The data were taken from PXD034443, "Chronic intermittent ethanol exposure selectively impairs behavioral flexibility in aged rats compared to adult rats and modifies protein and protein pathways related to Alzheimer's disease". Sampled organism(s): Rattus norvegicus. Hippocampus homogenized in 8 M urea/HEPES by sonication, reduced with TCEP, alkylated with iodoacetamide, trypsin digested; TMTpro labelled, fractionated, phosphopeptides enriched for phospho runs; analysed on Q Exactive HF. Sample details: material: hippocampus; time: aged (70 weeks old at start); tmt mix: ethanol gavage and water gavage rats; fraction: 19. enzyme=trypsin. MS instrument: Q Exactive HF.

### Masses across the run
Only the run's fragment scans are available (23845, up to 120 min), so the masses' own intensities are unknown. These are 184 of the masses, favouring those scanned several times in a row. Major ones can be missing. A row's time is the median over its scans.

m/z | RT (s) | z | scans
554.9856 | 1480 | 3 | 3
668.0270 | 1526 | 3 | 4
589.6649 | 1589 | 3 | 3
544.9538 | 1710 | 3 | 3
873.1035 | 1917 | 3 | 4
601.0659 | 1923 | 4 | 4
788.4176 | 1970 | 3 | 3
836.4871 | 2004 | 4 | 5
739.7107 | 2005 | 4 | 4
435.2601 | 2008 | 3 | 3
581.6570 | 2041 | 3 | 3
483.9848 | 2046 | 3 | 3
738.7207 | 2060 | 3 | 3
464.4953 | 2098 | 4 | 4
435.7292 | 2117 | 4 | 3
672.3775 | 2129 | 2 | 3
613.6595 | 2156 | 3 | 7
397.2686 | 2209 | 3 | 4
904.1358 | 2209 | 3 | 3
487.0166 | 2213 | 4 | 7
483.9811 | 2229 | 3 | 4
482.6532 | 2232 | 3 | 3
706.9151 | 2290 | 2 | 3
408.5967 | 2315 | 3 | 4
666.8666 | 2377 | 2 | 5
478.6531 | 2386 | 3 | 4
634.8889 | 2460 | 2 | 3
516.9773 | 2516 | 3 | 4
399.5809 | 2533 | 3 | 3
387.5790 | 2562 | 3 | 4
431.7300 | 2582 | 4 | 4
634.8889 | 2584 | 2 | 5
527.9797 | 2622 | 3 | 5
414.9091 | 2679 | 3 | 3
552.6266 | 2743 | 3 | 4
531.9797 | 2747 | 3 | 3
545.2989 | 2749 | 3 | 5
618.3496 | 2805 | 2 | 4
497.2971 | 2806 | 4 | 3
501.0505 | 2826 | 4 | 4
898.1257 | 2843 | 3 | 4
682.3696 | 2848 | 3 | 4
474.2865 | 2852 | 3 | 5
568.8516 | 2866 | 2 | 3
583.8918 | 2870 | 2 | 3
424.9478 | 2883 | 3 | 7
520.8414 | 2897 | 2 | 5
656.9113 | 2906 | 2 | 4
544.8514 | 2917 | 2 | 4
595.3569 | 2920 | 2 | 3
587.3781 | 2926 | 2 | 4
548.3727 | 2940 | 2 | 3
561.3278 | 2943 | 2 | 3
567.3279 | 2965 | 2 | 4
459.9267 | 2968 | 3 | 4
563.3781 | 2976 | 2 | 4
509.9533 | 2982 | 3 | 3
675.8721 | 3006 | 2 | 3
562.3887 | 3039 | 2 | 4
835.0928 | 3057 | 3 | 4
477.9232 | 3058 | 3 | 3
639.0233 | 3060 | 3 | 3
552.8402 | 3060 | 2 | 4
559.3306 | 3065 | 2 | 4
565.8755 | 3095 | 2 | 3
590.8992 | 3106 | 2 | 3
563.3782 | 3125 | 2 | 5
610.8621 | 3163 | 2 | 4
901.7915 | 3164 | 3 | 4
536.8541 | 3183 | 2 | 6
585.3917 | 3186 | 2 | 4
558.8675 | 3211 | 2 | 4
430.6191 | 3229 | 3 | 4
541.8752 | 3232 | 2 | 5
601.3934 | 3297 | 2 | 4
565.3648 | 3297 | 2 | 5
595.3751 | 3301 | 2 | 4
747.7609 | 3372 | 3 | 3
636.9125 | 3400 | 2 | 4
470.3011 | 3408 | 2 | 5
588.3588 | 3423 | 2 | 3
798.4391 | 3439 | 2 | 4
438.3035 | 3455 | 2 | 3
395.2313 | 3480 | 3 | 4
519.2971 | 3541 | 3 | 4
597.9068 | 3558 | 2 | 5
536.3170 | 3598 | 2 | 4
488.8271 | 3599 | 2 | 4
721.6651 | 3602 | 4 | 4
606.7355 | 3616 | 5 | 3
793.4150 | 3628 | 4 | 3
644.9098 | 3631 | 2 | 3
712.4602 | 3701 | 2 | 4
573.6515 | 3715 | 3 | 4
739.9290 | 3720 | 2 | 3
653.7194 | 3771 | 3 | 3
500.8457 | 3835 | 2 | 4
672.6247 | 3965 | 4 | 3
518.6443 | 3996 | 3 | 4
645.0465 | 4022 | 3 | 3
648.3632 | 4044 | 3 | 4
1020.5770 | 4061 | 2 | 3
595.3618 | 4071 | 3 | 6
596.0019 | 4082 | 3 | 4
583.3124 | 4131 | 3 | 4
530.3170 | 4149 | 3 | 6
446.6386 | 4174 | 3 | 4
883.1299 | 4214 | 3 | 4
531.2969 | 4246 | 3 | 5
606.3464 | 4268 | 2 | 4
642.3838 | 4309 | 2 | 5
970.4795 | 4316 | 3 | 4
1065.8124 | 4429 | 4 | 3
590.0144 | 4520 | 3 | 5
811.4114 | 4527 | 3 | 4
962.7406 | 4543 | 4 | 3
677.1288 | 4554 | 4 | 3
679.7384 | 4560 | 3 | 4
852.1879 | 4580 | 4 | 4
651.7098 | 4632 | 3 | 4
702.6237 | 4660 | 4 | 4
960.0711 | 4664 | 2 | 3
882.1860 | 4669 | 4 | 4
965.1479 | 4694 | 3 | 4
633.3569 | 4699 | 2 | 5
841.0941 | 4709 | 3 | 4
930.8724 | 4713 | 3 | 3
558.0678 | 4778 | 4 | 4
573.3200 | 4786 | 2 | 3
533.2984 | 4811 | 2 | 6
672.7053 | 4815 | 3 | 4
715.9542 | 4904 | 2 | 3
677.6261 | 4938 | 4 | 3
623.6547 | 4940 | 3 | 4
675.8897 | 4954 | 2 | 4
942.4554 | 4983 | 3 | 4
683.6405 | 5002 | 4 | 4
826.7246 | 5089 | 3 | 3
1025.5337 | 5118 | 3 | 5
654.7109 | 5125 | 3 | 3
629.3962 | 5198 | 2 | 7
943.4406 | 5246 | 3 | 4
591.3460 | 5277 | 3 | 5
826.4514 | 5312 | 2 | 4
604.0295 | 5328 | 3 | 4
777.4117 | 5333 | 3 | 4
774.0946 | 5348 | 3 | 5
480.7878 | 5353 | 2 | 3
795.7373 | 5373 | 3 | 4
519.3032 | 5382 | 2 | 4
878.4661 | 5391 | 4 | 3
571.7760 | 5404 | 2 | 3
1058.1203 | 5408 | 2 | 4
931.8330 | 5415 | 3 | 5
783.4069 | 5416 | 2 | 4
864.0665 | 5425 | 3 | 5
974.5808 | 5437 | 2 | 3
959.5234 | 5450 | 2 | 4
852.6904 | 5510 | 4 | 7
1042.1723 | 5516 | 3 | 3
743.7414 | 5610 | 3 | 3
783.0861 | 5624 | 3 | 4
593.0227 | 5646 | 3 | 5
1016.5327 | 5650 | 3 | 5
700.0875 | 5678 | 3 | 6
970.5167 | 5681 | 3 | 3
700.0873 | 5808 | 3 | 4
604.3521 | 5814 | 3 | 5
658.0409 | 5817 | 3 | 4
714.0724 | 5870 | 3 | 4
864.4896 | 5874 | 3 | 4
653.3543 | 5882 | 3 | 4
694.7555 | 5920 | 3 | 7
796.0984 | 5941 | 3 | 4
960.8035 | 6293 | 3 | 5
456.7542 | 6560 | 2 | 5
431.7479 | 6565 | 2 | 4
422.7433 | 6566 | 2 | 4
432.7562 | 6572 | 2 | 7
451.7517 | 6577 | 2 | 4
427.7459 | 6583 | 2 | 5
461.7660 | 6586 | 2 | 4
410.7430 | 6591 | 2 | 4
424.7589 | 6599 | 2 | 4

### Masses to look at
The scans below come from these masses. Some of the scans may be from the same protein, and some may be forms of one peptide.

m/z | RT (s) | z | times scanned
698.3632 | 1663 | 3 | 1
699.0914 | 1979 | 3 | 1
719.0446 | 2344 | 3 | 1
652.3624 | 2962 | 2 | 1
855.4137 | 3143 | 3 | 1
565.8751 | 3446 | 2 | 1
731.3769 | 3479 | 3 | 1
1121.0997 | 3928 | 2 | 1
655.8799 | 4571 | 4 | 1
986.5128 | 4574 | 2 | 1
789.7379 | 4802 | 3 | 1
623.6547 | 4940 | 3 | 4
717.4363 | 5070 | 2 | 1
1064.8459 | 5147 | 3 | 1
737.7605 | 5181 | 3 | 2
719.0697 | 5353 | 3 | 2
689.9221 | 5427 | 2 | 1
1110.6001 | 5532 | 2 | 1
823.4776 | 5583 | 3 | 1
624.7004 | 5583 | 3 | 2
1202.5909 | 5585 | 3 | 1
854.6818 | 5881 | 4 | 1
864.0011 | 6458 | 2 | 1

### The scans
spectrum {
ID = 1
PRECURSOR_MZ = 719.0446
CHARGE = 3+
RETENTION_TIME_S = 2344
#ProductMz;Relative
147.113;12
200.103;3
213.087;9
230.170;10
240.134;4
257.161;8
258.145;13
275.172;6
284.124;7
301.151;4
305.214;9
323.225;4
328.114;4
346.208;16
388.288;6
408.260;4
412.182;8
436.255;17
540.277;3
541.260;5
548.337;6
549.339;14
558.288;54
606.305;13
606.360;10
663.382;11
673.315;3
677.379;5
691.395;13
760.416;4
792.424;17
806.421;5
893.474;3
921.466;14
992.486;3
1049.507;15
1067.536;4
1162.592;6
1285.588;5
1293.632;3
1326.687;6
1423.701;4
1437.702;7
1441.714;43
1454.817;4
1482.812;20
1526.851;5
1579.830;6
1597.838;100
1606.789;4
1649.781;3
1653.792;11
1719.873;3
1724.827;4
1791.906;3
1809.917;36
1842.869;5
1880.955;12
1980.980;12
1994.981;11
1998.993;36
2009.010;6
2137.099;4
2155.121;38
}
Interpreted peaks: no assignments
Proposed sequence: unidentified

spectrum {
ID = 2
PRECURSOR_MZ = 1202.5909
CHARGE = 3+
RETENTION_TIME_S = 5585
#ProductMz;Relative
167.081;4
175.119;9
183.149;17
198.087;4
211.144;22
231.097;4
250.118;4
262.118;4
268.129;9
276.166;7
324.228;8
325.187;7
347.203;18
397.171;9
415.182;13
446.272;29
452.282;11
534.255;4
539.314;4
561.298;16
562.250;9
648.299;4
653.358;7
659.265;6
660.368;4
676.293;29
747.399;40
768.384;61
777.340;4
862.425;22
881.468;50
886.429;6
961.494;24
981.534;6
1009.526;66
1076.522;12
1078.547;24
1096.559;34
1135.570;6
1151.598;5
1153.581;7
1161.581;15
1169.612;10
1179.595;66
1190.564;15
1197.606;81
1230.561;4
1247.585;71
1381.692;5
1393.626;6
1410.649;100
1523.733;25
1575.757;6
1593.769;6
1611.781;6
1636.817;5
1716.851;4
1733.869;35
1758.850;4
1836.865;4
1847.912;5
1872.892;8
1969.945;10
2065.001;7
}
Interpreted peaks:
* 175.119 = y1+
* 276.166 = y2+
* 347.203 = y3+
* 446.272 = y4+
* 561.298 = y5+
* 660.368 = y6+
* 747.399 = y7+
* 862.425 = y8+
* 961.494 = y9+
* 1076.522 = y10+
* 1190.564 = y11+
* 1247.585 = y12+
* 1410.649 = y13+
* 1523.733 = y14+
* 1636.817 = y15+
* 1733.869 = y16+
* 1847.912 = y17+
* 452.282 = b1+
* 539.314 = b2+
* 653.358 = b3+
* 768.384 = b4+
* 881.468 = b5+
* 1009.526 = b6+
* 1096.559 = b7+
* 1197.606 = b8+
* 1381.692 = b10+
* 1611.781 = b12+
* 1758.850 = b13+
* 1872.892 = b14+
* 1969.945 = b15+
* 1230.561 = y12-NH3+
* 1393.626 = y13-NH3+
* 1716.851 = y16-NH3+
* 1078.547 = b7-H2O+
* 1179.595 = b8-H2O+
* 1593.769 = b12-H2O+
* 2065.001 = b16-H2O+
* 981.534 = a6+
* 1169.612 = a8+
* 183.149 = PL-CO internal
* 211.144 = PL internal
* 231.097 = TE internal
* 262.118 = FN internal
* 324.228 = PLI internal
* 325.187 = NPL internal
* 415.182 = PSTE internal
* 562.250 = PSTEF internal
* 676.293 = PSTEFN internal
Proposed sequence: (+304.21)-FSNDLQSTPSTEFNPLIYGNDVDSVDVATR
Estimated probability: 99%
Other candidates: none in contention

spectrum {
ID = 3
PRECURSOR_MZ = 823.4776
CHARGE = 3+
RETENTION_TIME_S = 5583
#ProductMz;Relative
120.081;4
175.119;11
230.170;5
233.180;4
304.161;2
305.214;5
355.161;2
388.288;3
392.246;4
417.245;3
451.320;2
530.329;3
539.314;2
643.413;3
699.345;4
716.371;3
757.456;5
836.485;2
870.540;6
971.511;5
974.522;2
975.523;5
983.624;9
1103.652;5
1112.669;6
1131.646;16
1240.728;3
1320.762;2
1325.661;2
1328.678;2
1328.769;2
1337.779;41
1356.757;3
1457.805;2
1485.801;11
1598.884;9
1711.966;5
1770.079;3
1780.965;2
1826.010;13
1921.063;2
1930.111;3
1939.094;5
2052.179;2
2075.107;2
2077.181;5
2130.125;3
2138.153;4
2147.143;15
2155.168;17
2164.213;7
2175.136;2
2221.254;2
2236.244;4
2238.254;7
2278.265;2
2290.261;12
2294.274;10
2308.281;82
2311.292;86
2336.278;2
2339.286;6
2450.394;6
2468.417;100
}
Interpreted peaks:
* 175.119 = y1+
* 304.161 = y2+
* 417.245 = y3+
* 530.329 = y4+
* 643.413 = y5+
* 757.456 = y6+
* 870.540 = y7+
* 983.624 = y8+
* 1112.669 = y9+
* 1240.728 = y10+
* 1337.779 = y11+
* 1770.079 = y12+
* 1930.111 = y13+
* 2077.181 = y14+
* 392.246 = b1+
* 539.314 = b2+
* 699.345 = b3+
* 1131.646 = b4+
* 1356.757 = b6+
* 1485.801 = b7+
* 1598.884 = b8+
* 1711.966 = b9+
* 1826.010 = b10+
* 1939.094 = b11+
* 2052.179 = b12+
* 1320.762 = y11-NH3+
* 1103.652 = a4+
* 1328.769 = a6+
* 1457.805 = a7+
* 2468.417 = p+
* 355.161 = PQE internal
* 120.081 = Imm-F
* 305.214 = whole tag
Proposed sequence: (+304.21)-SFC(+57.02)K(+304.21)PQELLNLLIER
Estimated probability: 99%
Other candidates: none in contention

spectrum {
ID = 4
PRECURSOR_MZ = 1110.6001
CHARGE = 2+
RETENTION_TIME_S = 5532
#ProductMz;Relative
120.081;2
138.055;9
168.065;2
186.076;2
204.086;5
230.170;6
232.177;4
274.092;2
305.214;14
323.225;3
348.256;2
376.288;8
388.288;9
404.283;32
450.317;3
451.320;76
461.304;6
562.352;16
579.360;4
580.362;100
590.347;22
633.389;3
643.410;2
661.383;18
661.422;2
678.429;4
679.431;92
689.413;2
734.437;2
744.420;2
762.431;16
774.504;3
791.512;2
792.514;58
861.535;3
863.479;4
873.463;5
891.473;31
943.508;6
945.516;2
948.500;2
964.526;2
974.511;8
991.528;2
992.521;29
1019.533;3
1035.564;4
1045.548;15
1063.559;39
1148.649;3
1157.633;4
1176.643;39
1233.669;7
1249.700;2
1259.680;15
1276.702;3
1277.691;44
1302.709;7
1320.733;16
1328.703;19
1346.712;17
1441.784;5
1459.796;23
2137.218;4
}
Interpreted peaks:
* 451.320 = y1+
* 580.362 = y2+
* 679.431 = y3+
* 792.514 = y4+
* 943.508 = y5+
* 1157.633 = y7+
* 404.283 = b1+
* 461.304 = b2+
* 590.347 = b3+
* 661.383 = b4+
* 762.431 = b5+
* 891.473 = b6+
* 992.521 = b7+
* 1063.559 = b8+
* 1176.643 = b9+
* 1277.691 = b10+
* 661.422 = y3-H2O+
* 774.504 = y4-H2O+
* 744.420 = b5-H2O+
* 873.463 = b6-H2O+
* 974.511 = b7-H2O+
* 1045.548 = b8-H2O+
* 1259.680 = b10-H2O+
* 376.288 = a1+
* 562.352 = a3+
* 633.389 = a4+
* 734.437 = a5+
* 863.479 = a6+
* 964.526 = a7+
* 1035.564 = a8+
* 1148.649 = a9+
* 1249.700 = a10+
* 305.214 = whole tag
Proposed sequence: (+304.21)-VGEATETALTC(+47.98)LVEK(+304.21)
Estimated probability: 90%
Other candidates: none in contention

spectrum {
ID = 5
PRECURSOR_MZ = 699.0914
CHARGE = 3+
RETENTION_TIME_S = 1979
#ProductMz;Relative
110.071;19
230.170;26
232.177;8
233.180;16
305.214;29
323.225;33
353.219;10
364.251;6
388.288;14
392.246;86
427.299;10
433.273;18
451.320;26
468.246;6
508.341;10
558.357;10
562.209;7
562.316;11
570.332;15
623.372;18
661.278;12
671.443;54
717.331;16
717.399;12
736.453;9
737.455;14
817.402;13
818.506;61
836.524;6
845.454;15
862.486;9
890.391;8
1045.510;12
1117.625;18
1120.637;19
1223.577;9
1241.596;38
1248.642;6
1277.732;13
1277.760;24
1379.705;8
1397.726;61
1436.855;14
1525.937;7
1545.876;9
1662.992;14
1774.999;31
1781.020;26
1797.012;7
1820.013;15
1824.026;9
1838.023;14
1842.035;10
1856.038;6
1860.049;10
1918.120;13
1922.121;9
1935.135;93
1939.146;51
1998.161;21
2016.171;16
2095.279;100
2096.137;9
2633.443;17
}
Interpreted peaks:
* 451.320 = y1+
* 818.506 = y5+
* 1525.937 = y8+
* 1662.992 = y9+
* 433.273 = b1+
* 570.332 = b2+
* 717.399 = b3+
* 845.454 = b4+
* 1277.760 = b5+
* 1545.876 = b8+
* 110.071 = Imm-H
* 305.214 = whole tag
Proposed sequence: (+304.21)-QHFQK(+304.21)PGNVK(+304.21)
Estimated probability: 99%
Other candidates: none in contention

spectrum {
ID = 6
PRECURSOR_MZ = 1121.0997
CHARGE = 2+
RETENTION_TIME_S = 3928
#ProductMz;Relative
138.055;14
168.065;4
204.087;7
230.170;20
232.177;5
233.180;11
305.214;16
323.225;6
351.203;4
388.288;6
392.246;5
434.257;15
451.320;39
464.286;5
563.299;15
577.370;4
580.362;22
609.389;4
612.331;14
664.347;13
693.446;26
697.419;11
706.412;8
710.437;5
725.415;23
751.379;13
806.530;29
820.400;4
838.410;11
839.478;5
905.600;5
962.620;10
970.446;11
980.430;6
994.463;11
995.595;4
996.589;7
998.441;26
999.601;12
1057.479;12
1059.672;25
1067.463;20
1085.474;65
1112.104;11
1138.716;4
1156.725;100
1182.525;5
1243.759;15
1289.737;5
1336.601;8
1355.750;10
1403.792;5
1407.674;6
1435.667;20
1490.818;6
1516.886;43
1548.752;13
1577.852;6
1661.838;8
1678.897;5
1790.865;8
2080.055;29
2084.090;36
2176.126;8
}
Interpreted peaks:
* 451.320 = y1+
* 580.362 = y2+
* 693.446 = y3+
* 806.530 = y4+
* 905.600 = y5+
* 962.620 = y6+
* 1059.672 = y7+
* 1156.725 = y8+
* 1243.759 = y9+
* 1403.792 = y10+
* 1490.818 = y11+
* 1577.852 = y12+
* 1678.897 = y13+
* 434.257 = b1+
* 563.299 = b2+
* 664.347 = b3+
* 751.379 = b4+
* 838.410 = b5+
* 998.441 = b6+
* 1085.474 = b7+
* 1182.525 = b8+
* 1336.601 = b10+
* 1435.667 = b11+
* 1548.752 = b12+
* 1661.838 = b13+
* 1790.865 = b14+
* 1138.716 = y8-H2O+
* 820.400 = b5-H2O+
* 980.430 = b6-H2O+
* 1067.463 = b7-H2O+
* 970.446 = a6+
* 1057.479 = a7+
* 1407.674 = a11+
* 1112.104 = p-H2O++
* 351.203 = PPGV internal
* 464.286 = PPGVL internal
* 577.370 = PPGVLL internal
* 305.214 = whole tag
Proposed sequence: (+304.21)-EETSSC(+57.02)SPPGVLLEK(+304.21)
Estimated probability: 99%
Other candidates: none in contention

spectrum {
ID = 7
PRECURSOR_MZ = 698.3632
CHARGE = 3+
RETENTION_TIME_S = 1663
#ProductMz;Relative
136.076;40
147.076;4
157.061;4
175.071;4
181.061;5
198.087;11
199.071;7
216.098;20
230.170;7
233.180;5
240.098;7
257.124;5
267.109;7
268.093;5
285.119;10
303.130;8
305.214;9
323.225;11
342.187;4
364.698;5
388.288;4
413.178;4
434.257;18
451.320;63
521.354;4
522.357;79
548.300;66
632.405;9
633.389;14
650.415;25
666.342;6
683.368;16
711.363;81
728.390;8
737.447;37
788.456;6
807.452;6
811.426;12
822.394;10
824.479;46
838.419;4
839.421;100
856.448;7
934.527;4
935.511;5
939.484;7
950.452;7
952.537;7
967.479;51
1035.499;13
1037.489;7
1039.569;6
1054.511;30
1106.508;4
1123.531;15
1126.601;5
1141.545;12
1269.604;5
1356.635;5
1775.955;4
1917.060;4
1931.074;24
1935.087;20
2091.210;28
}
Interpreted peaks:
* 451.320 = y1+
* 522.357 = y2+
* 650.415 = y3+
* 737.447 = y4+
* 824.479 = y5+
* 952.537 = y6+
* 1039.569 = y7+
* 1126.601 = y8+
* 434.257 = b1+
* 548.300 = b2+
* 711.363 = b3+
* 839.421 = b4+
* 967.479 = b5+
* 1054.511 = b6+
* 1141.545 = b7+
* 1269.604 = b8+
* 1356.635 = b9+
* 632.405 = y3-H2O+
* 633.389 = y3-NH3+
* 807.452 = y5-NH3+
* 934.527 = y6-H2O+
* 935.511 = y6-NH3+
* 822.394 = b4-NH3+
* 950.452 = b5-NH3+
* 1037.489 = b6-NH3+
* 1123.531 = b7-H2O+
* 683.368 = a3+
* 811.426 = a4+
* 939.484 = a5+
* 147.076 = SS-CO internal
* 157.061 = SS-H2O internal
* 175.071 = SS internal
* 198.087 = QS-H2O internal
* 216.098 = QS internal
* 257.124 = QQ internal
* 285.119 = QSS-H2O internal
* 303.130 = QSS internal
* 136.076 = Imm-Y
* 305.214 = whole tag
Proposed sequence: (+304.21)-ENYQQSSQSSQAK(+304.21)
Estimated probability: 99%
Other candidates: none in contention

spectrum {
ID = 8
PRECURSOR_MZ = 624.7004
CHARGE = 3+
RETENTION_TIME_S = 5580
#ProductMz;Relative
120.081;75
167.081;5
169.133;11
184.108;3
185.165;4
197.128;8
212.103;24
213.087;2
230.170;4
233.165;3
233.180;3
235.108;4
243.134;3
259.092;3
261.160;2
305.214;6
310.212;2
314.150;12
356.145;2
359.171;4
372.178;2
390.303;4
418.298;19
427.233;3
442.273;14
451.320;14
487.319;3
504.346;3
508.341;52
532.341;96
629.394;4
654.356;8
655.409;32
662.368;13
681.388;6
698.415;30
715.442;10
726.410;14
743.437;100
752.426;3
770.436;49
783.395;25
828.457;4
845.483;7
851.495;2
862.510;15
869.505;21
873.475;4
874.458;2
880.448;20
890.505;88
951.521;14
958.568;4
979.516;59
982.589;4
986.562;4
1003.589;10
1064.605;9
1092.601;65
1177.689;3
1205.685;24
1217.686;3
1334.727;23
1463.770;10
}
Interpreted peaks:
* 451.320 = y1+
* 508.341 = y2+
* 655.409 = y3+
* 770.436 = y4+
* 869.505 = y5+
* 982.589 = y6+
* 418.298 = b1+
* 532.341 = b2+
* 629.394 = b3+
* 743.437 = b4+
* 890.505 = b5+
* 1003.589 = b6+
* 1217.686 = b8+
* 752.426 = y4-H2O+
* 851.495 = y5-H2O+
* 662.368 = y9-NH3++
* 726.410 = b4-NH3+
* 873.475 = b5-NH3+
* 986.562 = b6-NH3+
* 390.303 = a1+
* 504.346 = a2+
* 715.442 = a4+
* 862.510 = a5+
* 184.108 = NP-CO internal
* 212.103 = NP internal
* 233.165 = FL-CO internal
* 261.160 = FL internal
* 359.171 = PNF internal
* 120.081 = Imm-F
* 305.214 = whole tag
Proposed sequence: (+304.21)-LNPNFLVDFGK(+304.21)
Estimated probability: 99%
Other candidates: none in contention

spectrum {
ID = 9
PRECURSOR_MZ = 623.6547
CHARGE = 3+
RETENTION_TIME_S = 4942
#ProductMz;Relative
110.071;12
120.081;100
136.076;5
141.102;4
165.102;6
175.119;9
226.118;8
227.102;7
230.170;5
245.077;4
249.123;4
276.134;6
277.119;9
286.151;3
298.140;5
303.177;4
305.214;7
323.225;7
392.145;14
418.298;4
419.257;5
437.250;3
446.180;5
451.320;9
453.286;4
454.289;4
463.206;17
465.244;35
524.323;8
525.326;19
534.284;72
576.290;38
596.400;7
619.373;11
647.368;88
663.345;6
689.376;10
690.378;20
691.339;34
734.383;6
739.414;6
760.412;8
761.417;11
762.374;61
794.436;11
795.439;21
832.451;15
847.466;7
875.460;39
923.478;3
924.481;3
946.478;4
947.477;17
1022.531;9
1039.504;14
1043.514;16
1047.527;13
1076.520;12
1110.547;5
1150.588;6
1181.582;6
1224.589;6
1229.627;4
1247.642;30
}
Interpreted peaks:
* 175.119 = y1+
* 303.177 = y2+
* 463.206 = y3+
* 576.290 = y4+
* 689.376 = y5+
* 760.412 = y6+
* 946.478 = y8+
* 419.257 = b1+
* 534.284 = b2+
* 647.368 = b3+
* 794.436 = b4+
* 923.478 = b5+
* 286.151 = y2-NH3+
* 446.180 = y3-NH3+
* 619.373 = a3+
* 245.077 = ED internal
* 249.123 = FE-CO internal
* 277.119 = FE internal
* 392.145 = FED internal
* 120.081 = Imm-F
* 305.214 = whole tag
* 924.481 = b5+ M+1
Proposed sequence: (+304.21)-NDIFEDAAILC(+57.02)QR
Estimated probability: 99%
Other candidates: none in contention

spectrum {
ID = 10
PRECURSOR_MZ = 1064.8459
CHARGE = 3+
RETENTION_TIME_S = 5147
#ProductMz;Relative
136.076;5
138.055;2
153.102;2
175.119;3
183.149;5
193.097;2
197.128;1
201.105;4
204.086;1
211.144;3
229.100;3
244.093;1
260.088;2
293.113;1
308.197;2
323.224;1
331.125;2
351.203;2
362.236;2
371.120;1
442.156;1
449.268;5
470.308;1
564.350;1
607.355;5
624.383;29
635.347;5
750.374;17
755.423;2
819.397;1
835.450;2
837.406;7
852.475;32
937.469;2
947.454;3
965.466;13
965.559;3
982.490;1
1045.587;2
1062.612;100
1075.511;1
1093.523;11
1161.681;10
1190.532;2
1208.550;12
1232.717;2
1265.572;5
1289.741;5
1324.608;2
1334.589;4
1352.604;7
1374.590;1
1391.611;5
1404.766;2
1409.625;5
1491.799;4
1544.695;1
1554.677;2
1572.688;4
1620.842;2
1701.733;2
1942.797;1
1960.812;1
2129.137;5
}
Interpreted peaks:
* 175.119 = y1+
* 470.308 = y4+
* 624.383 = y6+
* 755.423 = y7+
* 852.475 = y8+
* 965.559 = y9+
* 1062.612 = y10+
* 1161.681 = y11+
* 1232.717 = y12+
* 1289.741 = y13+
* 1404.766 = y14+
* 1491.799 = y15+
* 1620.842 = y16+
* 362.236 = b1+
* 449.268 = b2+
* 635.347 = b3+
* 750.374 = b4+
* 837.406 = b5+
* 965.466 = b6+
* 1093.523 = b7+
* 1208.550 = b8+
* 1265.572 = b9+
* 1352.604 = b10+
* 1409.625 = b11+
* 1572.688 = b12+
* 1701.733 = b13+
* 1960.812 = b16+
* 835.450 = y8-NH3+
* 1045.587 = y10-NH3+
* 819.397 = b5-H2O+
* 947.454 = b6-H2O+
* 1075.511 = b7-H2O+
* 1190.532 = b8-H2O+
* 1334.589 = b10-H2O+
* 1391.611 = b11-H2O+
* 1554.677 = b12-H2O+
* 1942.797 = b16-H2O+
* 607.355 = a3+
* 937.469 = a6+
* 1324.608 = a10+
* 1544.695 = a12+
* 183.149 = PL-CO internal
* 197.128 = VP internal
* 201.105 = PM-CO internal
* 211.144 = PL internal
* 229.100 = PM internal
* 244.093 = QD internal
* 260.088 = DGS internal
* 293.113 = YE internal
* 308.197 = PLP internal
* 331.125 = DSQ internal
* 351.203 = PGPV internal
* 136.076 = Imm-Y
Proposed sequence: (+304.21)-GSWDSQQDGSGYESDGAVPLPMPGPVVR
Estimated probability: 99%
Other candidates: none in contention

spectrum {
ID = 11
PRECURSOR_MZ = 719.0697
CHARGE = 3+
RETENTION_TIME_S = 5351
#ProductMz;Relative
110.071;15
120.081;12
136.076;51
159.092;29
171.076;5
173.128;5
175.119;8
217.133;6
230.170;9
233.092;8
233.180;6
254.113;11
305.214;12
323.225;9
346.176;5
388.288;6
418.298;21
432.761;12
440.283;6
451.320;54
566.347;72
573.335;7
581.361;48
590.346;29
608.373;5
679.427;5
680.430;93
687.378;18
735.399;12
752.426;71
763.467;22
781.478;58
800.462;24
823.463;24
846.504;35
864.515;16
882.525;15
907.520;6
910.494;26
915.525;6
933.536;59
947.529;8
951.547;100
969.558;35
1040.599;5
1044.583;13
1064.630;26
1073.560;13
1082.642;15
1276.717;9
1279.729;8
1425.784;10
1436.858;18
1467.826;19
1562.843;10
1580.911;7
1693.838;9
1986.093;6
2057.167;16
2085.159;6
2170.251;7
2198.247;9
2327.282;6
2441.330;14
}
Interpreted peaks:
* 451.320 = y1+
* 566.347 = y2+
* 752.426 = y3+
* 823.463 = y4+
* 910.494 = y5+
* 1073.560 = y6+
* 418.298 = b1+
* 581.361 = b2+
* 680.430 = b3+
* 781.478 = b4+
* 882.525 = b5+
* 969.558 = b6+
* 1082.642 = b7+
* 735.399 = y3-NH3+
* 763.467 = b4-H2O+
* 864.515 = b5-H2O+
* 951.547 = b6-H2O+
* 1064.630 = b7-H2O+
* 136.076 = Imm-Y
* 159.092 = Imm-W
* 305.214 = whole tag
Proposed sequence: (+304.21)-LYVTTSLYSAWDK(+304.21)
Estimated probability: 99%
Other candidates: none in contention

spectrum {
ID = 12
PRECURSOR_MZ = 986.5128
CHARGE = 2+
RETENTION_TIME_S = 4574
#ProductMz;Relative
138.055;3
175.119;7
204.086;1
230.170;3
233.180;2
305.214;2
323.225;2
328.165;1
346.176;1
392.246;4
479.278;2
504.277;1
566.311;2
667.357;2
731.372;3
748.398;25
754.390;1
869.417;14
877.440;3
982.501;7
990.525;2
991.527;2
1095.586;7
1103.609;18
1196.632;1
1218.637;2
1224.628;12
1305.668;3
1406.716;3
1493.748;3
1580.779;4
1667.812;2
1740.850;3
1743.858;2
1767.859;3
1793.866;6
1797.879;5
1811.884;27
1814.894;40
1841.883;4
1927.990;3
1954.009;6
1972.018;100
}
Interpreted peaks:
* 175.119 = y1+
* 504.277 = y4+
* 748.398 = y6+
* 877.440 = y7+
* 990.525 = y8+
* 1103.609 = y9+
* 1218.637 = y10+
* 1305.668 = y11+
* 1406.716 = y12+
* 1493.748 = y13+
* 1580.779 = y14+
* 392.246 = b1+
* 479.278 = b2+
* 566.311 = b3+
* 667.357 = b4+
* 754.390 = b5+
* 869.417 = b6+
* 982.501 = b7+
* 1095.586 = b8+
* 1224.628 = b9+
* 731.372 = y6-NH3+
* 1196.632 = a9+
* 1972.018 = p+
* 328.165 = PFT-H2O internal
* 346.176 = PFT internal
* 305.214 = whole tag
* 991.527 = y8+ M+1
Proposed sequence: (+304.21)-SSSTSDILEPFTVER
Estimated probability: 99%
Other candidates: none in contention

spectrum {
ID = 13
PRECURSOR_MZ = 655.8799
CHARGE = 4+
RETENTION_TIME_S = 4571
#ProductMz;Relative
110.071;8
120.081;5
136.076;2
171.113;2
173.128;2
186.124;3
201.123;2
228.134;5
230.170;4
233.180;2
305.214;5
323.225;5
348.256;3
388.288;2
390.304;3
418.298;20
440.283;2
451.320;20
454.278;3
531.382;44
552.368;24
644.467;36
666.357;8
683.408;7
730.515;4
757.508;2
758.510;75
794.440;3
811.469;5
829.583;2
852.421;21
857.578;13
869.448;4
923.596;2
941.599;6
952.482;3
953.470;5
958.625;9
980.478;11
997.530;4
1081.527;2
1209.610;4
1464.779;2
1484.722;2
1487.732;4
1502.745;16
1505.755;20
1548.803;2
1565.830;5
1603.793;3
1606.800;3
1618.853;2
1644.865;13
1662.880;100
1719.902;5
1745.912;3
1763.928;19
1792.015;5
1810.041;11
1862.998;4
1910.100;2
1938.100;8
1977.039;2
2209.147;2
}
Interpreted peaks:
* 451.320 = y1+
* 552.368 = y2+
* 683.408 = y3+
* 811.469 = y4+
* 997.530 = y6+
* 1209.610 = y8+
* 1464.779 = y10+
* 1565.830 = y11+
* 1662.880 = y12+
* 1763.928 = y13+
* 1862.998 = y14+
* 1977.039 = y15+
* 418.298 = b1+
* 531.382 = b2+
* 644.467 = b3+
* 758.510 = b4+
* 857.578 = b5+
* 958.625 = b6+
* 1810.041 = b14+
* 1938.100 = b15+
* 794.440 = y4-NH3+
* 1548.803 = y11-NH3+
* 1644.865 = y12-H2O+
* 1745.912 = y13-H2O+
* 941.599 = b6-NH3+
* 1792.015 = b14-H2O+
* 390.304 = a1+
* 730.515 = a4+
* 829.583 = a5+
* 1910.100 = a15+
* 173.128 = VT-CO internal
* 201.123 = VT internal
* 228.134 = LN internal
* 454.278 = PTVR internal
* 666.357 = PTVRPD internal
* 305.214 = whole tag
Proposed sequence: (+304.21)-LLLNVTPTVRPDADQMTK(+304.21)
Estimated probability: 99%
Other candidates: none in contention

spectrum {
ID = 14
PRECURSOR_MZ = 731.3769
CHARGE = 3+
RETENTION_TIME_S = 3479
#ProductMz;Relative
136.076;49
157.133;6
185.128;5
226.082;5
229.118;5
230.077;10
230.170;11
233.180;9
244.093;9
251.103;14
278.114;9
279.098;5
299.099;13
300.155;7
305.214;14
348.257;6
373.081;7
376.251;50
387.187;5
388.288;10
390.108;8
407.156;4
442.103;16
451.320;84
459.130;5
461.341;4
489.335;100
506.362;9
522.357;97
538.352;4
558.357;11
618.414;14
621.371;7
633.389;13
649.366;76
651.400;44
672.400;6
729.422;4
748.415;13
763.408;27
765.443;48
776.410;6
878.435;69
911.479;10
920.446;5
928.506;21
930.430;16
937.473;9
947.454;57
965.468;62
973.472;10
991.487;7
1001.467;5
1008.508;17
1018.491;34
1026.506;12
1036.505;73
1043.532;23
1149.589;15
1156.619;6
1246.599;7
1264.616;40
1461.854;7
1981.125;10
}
Interpreted peaks:
* 451.320 = y1+
* 522.357 = y2+
* 651.400 = y3+
* 765.443 = y4+
* 928.506 = y5+
* 1043.532 = y6+
* 1156.619 = y7+
* 376.251 = b1+
* 489.335 = b2+
* 649.366 = b3+
* 763.408 = b4+
* 878.435 = b5+
* 965.468 = b6+
* 1036.505 = b7+
* 1149.589 = b8+
* 1264.616 = b9+
* 633.389 = y3-H2O+
* 748.415 = y4-NH3+
* 911.479 = y5-NH3+
* 1026.506 = y6-NH3+
* 947.454 = b6-H2O+
* 1018.491 = b7-H2O+
* 1246.599 = b9-H2O+
* 348.257 = a1+
* 461.341 = a2+
* 621.371 = a3+
* 937.473 = a6+
* 1008.508 = a7+
* 157.133 = AL-CO internal
* 185.128 = AL internal
* 226.082 = NE-H2O internal
* 229.118 = LD internal
* 230.077 = ND internal
* 244.093 = NE internal
* 251.103 = DY-CO internal
* 278.114 = YN internal
* 279.098 = DY internal
* 300.155 = ALD internal
* 387.187 = DSAL internal
* 390.108 = C(+57.02)ND internal
* 407.156 = YNE internal
* 136.076 = Imm-Y
* 305.214 = whole tag
Proposed sequence: (+304.21)-ALC(+57.02)NDSALDYNEAK(+304.21)
Estimated probability: 99%
Other candidates: none in contention

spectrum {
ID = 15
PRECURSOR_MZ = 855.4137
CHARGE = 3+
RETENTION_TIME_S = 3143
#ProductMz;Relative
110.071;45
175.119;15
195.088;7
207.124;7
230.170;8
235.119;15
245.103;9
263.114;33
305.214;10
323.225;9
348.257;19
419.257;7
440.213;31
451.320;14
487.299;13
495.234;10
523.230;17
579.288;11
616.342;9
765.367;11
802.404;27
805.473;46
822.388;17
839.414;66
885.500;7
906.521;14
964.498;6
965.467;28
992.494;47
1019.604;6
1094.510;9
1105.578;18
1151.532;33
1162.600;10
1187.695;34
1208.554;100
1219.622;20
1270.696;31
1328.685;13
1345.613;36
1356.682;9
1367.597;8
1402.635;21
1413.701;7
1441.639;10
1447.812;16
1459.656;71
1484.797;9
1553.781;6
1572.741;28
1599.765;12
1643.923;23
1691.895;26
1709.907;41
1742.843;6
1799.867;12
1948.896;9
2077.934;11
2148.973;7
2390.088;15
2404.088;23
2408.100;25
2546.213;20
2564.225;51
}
Interpreted peaks:
* 175.119 = y1+
* 487.299 = y4+
* 616.342 = y5+
* 802.404 = y7+
* 965.467 = y8+
* 1094.510 = y9+
* 1151.532 = y10+
* 1208.554 = y11+
* 1345.613 = y12+
* 1402.635 = y13+
* 1459.656 = y14+
* 1572.741 = y15+
* 1742.843 = y16+
* 1799.867 = y17+
* 419.257 = b1+
* 579.288 = b2+
* 765.367 = b3+
* 822.388 = b4+
* 992.494 = b5+
* 1105.578 = b6+
* 1162.600 = b7+
* 1219.622 = b8+
* 1356.682 = b9+
* 1413.701 = b10+
* 1599.765 = b12+
* 1948.896 = b15+
* 2077.934 = b16+
* 2148.973 = b17+
* 1441.639 = y14-H2O+
* 964.498 = a5+
* 1328.685 = a9+
* 2564.225 = p+
* 195.088 = GH internal
* 110.071 = Imm-H
* 305.214 = whole tag
Proposed sequence: (+304.21)-NC(+57.02)WGK(+42.01)IGGHGGEYGEEALQR
Estimated probability: 90%
Other candidates: none in contention

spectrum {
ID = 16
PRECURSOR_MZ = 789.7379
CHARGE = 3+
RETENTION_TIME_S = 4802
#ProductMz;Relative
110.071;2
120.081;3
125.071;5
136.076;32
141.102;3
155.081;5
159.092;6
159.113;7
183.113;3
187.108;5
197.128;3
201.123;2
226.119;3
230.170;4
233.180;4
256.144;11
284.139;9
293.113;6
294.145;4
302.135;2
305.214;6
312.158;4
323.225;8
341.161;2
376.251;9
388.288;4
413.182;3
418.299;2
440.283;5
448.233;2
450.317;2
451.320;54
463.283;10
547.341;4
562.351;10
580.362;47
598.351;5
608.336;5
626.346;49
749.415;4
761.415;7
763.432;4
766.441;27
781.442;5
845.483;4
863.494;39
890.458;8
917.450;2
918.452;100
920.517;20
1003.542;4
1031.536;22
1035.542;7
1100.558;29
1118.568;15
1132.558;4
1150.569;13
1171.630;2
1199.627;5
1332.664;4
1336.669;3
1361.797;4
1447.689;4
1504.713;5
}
Interpreted peaks:
* 451.320 = y1+
* 580.362 = y2+
* 766.441 = y3+
* 863.494 = y4+
* 920.517 = y5+
* 1035.542 = y6+
* 1150.569 = y7+
* 1336.669 = y9+
* 376.251 = b1+
* 463.283 = b2+
* 626.346 = b3+
* 918.452 = b5+
* 1031.536 = b6+
* 1118.568 = b7+
* 1332.664 = b9+
* 1447.689 = b10+
* 1504.713 = b11+
* 562.351 = y2-H2O+
* 749.415 = y3-NH3+
* 845.483 = y4-H2O+
* 1132.558 = y7-H2O+
* 608.336 = b3-H2O+
* 1100.558 = b7-H2O+
* 1199.627 = b8-H2O+
* 598.351 = a3+
* 890.458 = a5+
* 1003.542 = a6+
* 155.081 = GP internal
* 159.113 = SV-CO internal
* 183.113 = IS-H2O internal
* 187.108 = SV internal
* 201.123 = IS internal
* 256.144 = PW-CO internal
* 284.139 = PW internal
* 293.113 = YE internal
* 302.135 = SVD internal
* 341.161 = GPW internal
* 413.182 = PWE internal
* 136.076 = Imm-Y
* 159.092 = Imm-W
* 305.214 = whole tag
Proposed sequence: (+304.21)-ASYYEISVDDGPWEK(+304.21)
Estimated probability: 99%
Other candidates: none in contention

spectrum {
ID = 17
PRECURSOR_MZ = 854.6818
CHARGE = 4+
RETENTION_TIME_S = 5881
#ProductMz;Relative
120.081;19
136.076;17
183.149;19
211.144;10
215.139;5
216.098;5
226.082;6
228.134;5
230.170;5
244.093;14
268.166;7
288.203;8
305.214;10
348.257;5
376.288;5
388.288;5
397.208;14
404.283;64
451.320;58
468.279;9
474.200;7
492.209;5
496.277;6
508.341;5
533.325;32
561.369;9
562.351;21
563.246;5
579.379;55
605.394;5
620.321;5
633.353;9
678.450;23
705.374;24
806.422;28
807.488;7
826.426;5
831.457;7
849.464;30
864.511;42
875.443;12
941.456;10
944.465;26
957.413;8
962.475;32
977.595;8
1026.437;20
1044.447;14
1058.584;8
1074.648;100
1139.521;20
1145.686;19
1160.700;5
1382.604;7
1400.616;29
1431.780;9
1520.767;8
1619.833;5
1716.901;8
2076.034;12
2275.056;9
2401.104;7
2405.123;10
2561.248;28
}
Interpreted peaks:
* 451.320 = y1+
* 579.379 = y2+
* 678.450 = y3+
* 807.488 = y4+
* 864.511 = y5+
* 977.595 = y6+
* 1074.648 = y7+
* 1145.686 = y8+
* 404.283 = b1+
* 533.325 = b2+
* 705.374 = b4+
* 806.422 = b5+
* 957.413 = b6+
* 1044.447 = b7+
* 1400.616 = b10+
* 561.369 = y2-H2O+
* 1026.437 = b7-H2O+
* 1139.521 = b8-H2O+
* 1382.604 = b10-H2O+
* 376.288 = a1+
* 562.351 = a3+
* 183.149 = PI-CO internal
* 211.144 = PI internal
* 215.139 = TI internal
* 216.098 = NE-CO internal
* 226.082 = NE-H2O internal
* 228.134 = LN internal
* 244.093 = NE internal
* 268.166 = PIG internal
* 397.208 = PIGE internal
* 492.209 = NEFT internal
* 496.277 = PIGEV internal
* 120.081 = Imm-F
* 136.076 = Imm-Y
* 305.214 = whole tag
Proposed sequence: (+304.21)-VEGDTC(+47.98)SLNEFTITGSTYAPIGEVQK(+304.21)
Estimated probability: 90%
Other candidates: none in contention

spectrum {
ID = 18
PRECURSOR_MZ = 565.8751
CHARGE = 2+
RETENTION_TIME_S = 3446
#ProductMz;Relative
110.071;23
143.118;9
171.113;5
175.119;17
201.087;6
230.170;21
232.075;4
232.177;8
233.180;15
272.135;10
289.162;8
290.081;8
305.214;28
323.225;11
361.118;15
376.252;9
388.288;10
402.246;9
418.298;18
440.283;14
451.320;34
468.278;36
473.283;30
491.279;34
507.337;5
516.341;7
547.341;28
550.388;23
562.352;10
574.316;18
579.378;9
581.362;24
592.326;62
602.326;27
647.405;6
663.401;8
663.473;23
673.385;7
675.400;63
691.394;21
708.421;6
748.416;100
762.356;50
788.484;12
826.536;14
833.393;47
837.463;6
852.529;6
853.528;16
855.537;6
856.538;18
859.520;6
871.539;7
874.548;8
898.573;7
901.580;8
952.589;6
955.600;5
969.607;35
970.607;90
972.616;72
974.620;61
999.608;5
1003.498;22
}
Interpreted peaks: no assignments
Proposed sequence: none found
Several fragments fit a peptide of similar m/z: (+304.21)-LEQIAEEQK(+304.21)/3 at m/z 566.00, with y1+ 451.320, b2+ 547.341, y2+ 579.378, b3+ 675.400, y3+ 708.421, b4+ 788.484, y4+ 837.463, b5+ 859.520

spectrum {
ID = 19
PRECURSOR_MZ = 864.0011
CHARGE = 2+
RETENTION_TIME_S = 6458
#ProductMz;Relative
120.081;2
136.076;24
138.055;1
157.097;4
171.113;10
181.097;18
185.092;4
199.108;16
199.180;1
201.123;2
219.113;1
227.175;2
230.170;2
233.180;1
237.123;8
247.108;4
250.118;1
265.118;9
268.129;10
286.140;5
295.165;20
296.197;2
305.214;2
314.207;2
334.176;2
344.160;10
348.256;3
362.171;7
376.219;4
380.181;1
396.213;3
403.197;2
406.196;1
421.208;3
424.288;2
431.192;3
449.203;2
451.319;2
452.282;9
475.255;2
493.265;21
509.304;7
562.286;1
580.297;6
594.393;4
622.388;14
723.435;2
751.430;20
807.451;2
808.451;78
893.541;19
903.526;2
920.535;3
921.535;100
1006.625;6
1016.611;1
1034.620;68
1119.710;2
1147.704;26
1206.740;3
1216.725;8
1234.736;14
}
Interpreted peaks:
* 295.165 = y2+
* 396.213 = y3+
* 493.265 = y4+
* 580.297 = y5+
* 452.282 = b1+
* 509.304 = b2+
* 622.388 = b3+
* 751.430 = b4+
* 808.451 = b5+
* 921.535 = b6+
* 1034.620 = b7+
* 1147.704 = b8+
* 1234.736 = b9+
* 475.255 = y4-H2O+
* 562.286 = y5-H2O+
* 903.526 = b6-H2O+
* 1016.611 = b7-H2O+
* 1216.725 = b9-H2O+
* 424.288 = a1+
* 594.393 = a3+
* 723.435 = a4+
* 893.541 = a6+
* 1006.625 = a7+
* 1119.710 = a8+
* 1206.740 = a9+
* 157.097 = SP-CO internal
* 171.113 = GL internal
* 181.097 = PT-H2O internal
* 185.092 = SP internal
* 199.108 = PT internal
* 199.180 = LL-CO internal
* 201.123 = LS internal
* 227.175 = LL internal
* 237.123 = TY-CO internal
* 247.108 = TY-H2O internal
* 265.118 = TY internal
* 268.129 = SPT-H2O internal
* 286.140 = SPT internal
* 296.197 = LLS-H2O internal
* 314.207 = LLS internal
* 344.160 = PTY-H2O internal
* 362.171 = PTY internal
* 449.203 = SPTY internal
* 120.081 = Imm-F
* 136.076 = Imm-Y
* 305.214 = whole tag
Proposed sequence: (+304.21)-FGLEGLLLSPTYL
Estimated probability: 99%
Other candidates: none in contention

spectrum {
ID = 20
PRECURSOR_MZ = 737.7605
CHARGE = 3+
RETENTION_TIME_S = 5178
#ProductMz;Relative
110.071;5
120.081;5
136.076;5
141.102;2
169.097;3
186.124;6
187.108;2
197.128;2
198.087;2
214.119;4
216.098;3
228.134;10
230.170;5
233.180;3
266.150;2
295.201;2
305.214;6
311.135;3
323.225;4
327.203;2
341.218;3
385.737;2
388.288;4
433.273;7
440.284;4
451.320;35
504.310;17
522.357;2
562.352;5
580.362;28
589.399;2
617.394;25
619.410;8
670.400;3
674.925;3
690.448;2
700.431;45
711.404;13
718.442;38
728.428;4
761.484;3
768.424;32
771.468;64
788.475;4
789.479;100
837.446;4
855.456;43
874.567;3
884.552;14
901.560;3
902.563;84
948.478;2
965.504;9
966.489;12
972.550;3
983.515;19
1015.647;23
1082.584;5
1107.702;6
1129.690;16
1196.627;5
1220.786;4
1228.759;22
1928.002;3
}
Interpreted peaks:
* 451.320 = y1+
* 580.362 = y2+
* 711.404 = y3+
* 768.424 = y4+
* 855.456 = y5+
* 983.515 = y6+
* 1082.584 = y7+
* 1196.627 = y8+
* 433.273 = b1+
* 504.310 = b2+
* 617.394 = b3+
* 718.442 = b4+
* 789.479 = b5+
* 902.563 = b6+
* 1015.647 = b7+
* 1129.690 = b8+
* 1228.759 = b9+
* 562.352 = y2-H2O+
* 837.446 = y5-H2O+
* 965.504 = y6-H2O+
* 966.489 = y6-NH3+
* 700.431 = b4-H2O+
* 771.468 = b5-H2O+
* 884.552 = b6-H2O+
* 589.399 = a3+
* 690.448 = a4+
* 761.484 = a5+
* 874.567 = a6+
* 186.124 = NV-CO internal
* 198.087 = QS-H2O internal
* 214.119 = NV internal
* 216.098 = QS internal
* 228.134 = LN internal
* 327.203 = LNV internal
* 341.218 = LLN internal
* 440.284 = LLNV internal
* 305.214 = whole tag
Proposed sequence: (+304.21)-QAITALLNVQSGMEK(+304.21)
Estimated probability: 99%
Other candidates: none in contention

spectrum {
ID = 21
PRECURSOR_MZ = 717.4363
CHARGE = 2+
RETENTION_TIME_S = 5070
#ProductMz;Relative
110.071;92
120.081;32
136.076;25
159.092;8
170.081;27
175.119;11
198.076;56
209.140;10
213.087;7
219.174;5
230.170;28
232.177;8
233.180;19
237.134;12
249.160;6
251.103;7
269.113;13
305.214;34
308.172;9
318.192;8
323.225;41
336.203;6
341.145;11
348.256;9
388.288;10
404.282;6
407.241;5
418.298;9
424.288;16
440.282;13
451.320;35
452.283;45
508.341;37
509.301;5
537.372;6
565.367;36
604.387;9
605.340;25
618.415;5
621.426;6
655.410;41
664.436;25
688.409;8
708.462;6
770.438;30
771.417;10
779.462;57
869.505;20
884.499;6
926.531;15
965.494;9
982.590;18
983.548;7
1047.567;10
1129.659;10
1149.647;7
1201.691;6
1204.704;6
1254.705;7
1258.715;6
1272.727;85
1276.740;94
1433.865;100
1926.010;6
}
Relative to scan 8, the neutral mass is about 438.22 Da lighter. The peaks in common include scan 8's y1+, y2+, y3+, y4+, y5+ and y6+. Shifted by that mass: scan 8's b5+ to 452.283 (b1+ here), b6+ to 565.367 (b2+ here), b8+ to 779.462 (b4+ here).
Interpreted peaks:
* 451.320 = y1+
* 508.341 = y2+
* 655.410 = y3+
* 770.438 = y4+
* 869.505 = y5+
* 982.590 = y6+
* 452.283 = b1+
* 565.367 = b2+
* 664.436 = b3+
* 779.462 = b4+
* 926.531 = b5+
* 983.548 = b6+
* 424.288 = a1+
* 537.372 = a2+
* 1433.865 = p+
* 120.081 = Imm-F
* 305.214 = whole tag
Proposed sequence: (+304.21)-FLVDFGK(+304.21)
Estimated probability: 99%
Other candidates: none in contention

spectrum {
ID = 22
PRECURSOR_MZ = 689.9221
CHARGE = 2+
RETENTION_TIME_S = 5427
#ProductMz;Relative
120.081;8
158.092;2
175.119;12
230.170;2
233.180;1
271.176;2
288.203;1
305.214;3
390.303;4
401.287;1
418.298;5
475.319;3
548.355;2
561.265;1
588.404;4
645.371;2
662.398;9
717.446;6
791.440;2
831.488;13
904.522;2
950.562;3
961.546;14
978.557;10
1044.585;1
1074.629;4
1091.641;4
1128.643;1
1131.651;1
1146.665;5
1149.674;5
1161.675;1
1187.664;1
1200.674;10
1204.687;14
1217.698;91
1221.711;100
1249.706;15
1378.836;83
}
Interpreted peaks:
* 175.119 = y1+
* 288.203 = y2+
* 401.287 = y3+
* 548.355 = y4+
* 662.398 = y5+
* 791.440 = y6+
* 904.522 = y7+
* 961.546 = y8+
* 418.298 = b1+
* 475.319 = b2+
* 588.404 = b3+
* 717.446 = b4+
* 831.488 = b5+
* 978.557 = b6+
* 1091.641 = b7+
* 158.092 = y1-NH3+
* 271.176 = y2-NH3+
* 645.371 = y5-NH3+
* 390.303 = a1+
* 950.562 = a6+
* 1378.836 = p+
* 120.081 = Imm-F
* 305.214 = whole tag
Proposed sequence: (+304.21)-IGLENFLLR
Estimated probability: 99%
Other candidates: none in contention

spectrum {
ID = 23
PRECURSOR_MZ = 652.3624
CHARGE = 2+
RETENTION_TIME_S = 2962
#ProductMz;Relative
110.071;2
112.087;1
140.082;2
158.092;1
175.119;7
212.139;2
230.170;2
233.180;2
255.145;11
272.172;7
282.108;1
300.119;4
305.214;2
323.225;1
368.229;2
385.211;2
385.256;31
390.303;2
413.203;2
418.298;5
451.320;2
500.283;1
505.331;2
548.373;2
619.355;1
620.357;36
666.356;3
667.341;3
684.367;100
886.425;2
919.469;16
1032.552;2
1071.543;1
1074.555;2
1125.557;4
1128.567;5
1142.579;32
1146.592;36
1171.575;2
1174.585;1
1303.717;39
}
Interpreted peaks:
* 175.119 = y1+
* 272.172 = y2+
* 385.256 = y3+
* 500.283 = y4+
* 684.367 = y6+
* 886.425 = y8+
* 418.298 = b1+
* 505.331 = b2+
* 620.357 = b3+
* 919.469 = b6+
* 1032.552 = b7+
* 158.092 = y1-NH3+
* 255.145 = y2-NH3+
* 368.229 = y3-NH3+
* 666.356 = y6-H2O+
* 667.341 = y6-NH3+
* 390.303 = a1+
* 1303.717 = p+
* 282.108 = SDP-H2O internal
* 300.119 = SDP internal
* 413.203 = PSDL internal
* 112.087 = Imm-R-NH3
* 305.214 = whole tag
Proposed sequence: (+304.21)-LSDPSDLPR
Estimated probability: 99%
Other candidates: none in contention

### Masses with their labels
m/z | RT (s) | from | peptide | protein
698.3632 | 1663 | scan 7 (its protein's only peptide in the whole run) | (+304.21)-ENYQQSSQSSQAK(+304.21) | Bbs7 (rests on one peptide)
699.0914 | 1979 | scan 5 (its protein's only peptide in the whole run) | (+304.21)-QHFQK(+304.21)PGNVK(+304.21) | Apoo (rests on one peptide)
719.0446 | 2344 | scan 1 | unlabelled | -
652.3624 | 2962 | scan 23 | (+304.21)-LSDPSDLPR | Exoc5
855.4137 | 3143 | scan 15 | (+304.21)-NC(+57.02)WGK(+42.01)IGGHGGEYGEEALQR | Hba1 (or a close relative)
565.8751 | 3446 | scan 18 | unlabelled | -
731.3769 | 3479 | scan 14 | (+304.21)-ALC(+57.02)NDSALDYNEAK(+304.21) | Atp2a2 (or a close relative)
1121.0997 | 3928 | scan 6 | (+304.21)-EETSSC(+57.02)SPPGVLLEK(+304.21) | Arhgap39
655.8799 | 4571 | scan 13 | (+304.21)-LLLNVTPTVRPDADQMTK(+304.21) | Scyl2
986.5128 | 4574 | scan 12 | (+304.21)-SSSTSDILEPFTVER | Ralgapa1
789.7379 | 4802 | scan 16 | (+304.21)-ASYYEISVDDGPWEK(+304.21) | Nadk2
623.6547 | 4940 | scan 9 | (+304.21)-NDIFEDAAILC(+57.02)QR | Exoc5
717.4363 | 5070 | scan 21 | (+304.21)-FLVDFGK(+304.21) | Selenbp1
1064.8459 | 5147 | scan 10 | (+304.21)-GSWDSQQDGSGYESDGAVPLPMPGPVVR | Arhgap39
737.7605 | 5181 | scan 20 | (+304.21)-QAITALLNVQSGMEK(+304.21) | Sos1
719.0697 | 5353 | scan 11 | (+304.21)-LYVTTSLYSAWDK(+304.21) | Selenbp1
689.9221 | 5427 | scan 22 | (+304.21)-IGLENFLLR | Snx4
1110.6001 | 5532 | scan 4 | (+304.21)-VGEATETALTC(+47.98)LVEK(+304.21) | Atp2a2 (or a close relative)
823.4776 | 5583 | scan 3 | (+304.21)-SFC(+57.02)K(+304.21)PQELLNLLIER | Sos1
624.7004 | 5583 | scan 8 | (+304.21)-LNPNFLVDFGK(+304.21) | Selenbp1
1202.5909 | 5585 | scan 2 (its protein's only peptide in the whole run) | (+304.21)-FSNDLQSTPSTEFNPLIYGNDVDSVDVATR | Madd (rests on one peptide)
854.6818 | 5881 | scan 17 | (+304.21)-VEGDTC(+47.98)SLNEFTITGSTYAPIGEVQK(+304.21) | Atp2a2
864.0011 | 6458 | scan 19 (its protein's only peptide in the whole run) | (+304.21)-FGLEGLLLSPTYL | Ajm1 (rests on one peptide)

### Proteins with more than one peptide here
- Scans 3 and 20: 2 peptides of Son of sevenless homolog 1 (Drosophila) (Sos1, A6H9Q3). These scans cover residues 375-389 and 633-647 of its 1319 residues.
- Scans 4, 14 and 17: 3 peptides of Sarcoplasmic/endoplasmic reticulum calcium ATPase 2 (Atp2a2, P11507). These scans cover residues 372-397, 418-431 and 437-451 of its 1043 residues. 2 of the peptides could also come from a close relative.
- Scans 6 and 10: 2 peptides of Rho GTPase-activating protein 39 (Arhgap39, A6HSD4). These scans cover residues 165-179 and 569-596 of its 1203 residues.
- Scans 8, 11 and 21: 3 peptides of Methanethiol oxidase (Selenbp1, Q8VIF7). These scans cover residues 399-411 and 438-448 of its 472 residues.
- Scans 9 and 23: 2 peptides of Exocyst complex component 5 (Exoc5, P97878). These scans cover residues 244-256 and 433-441 of its 708 residues.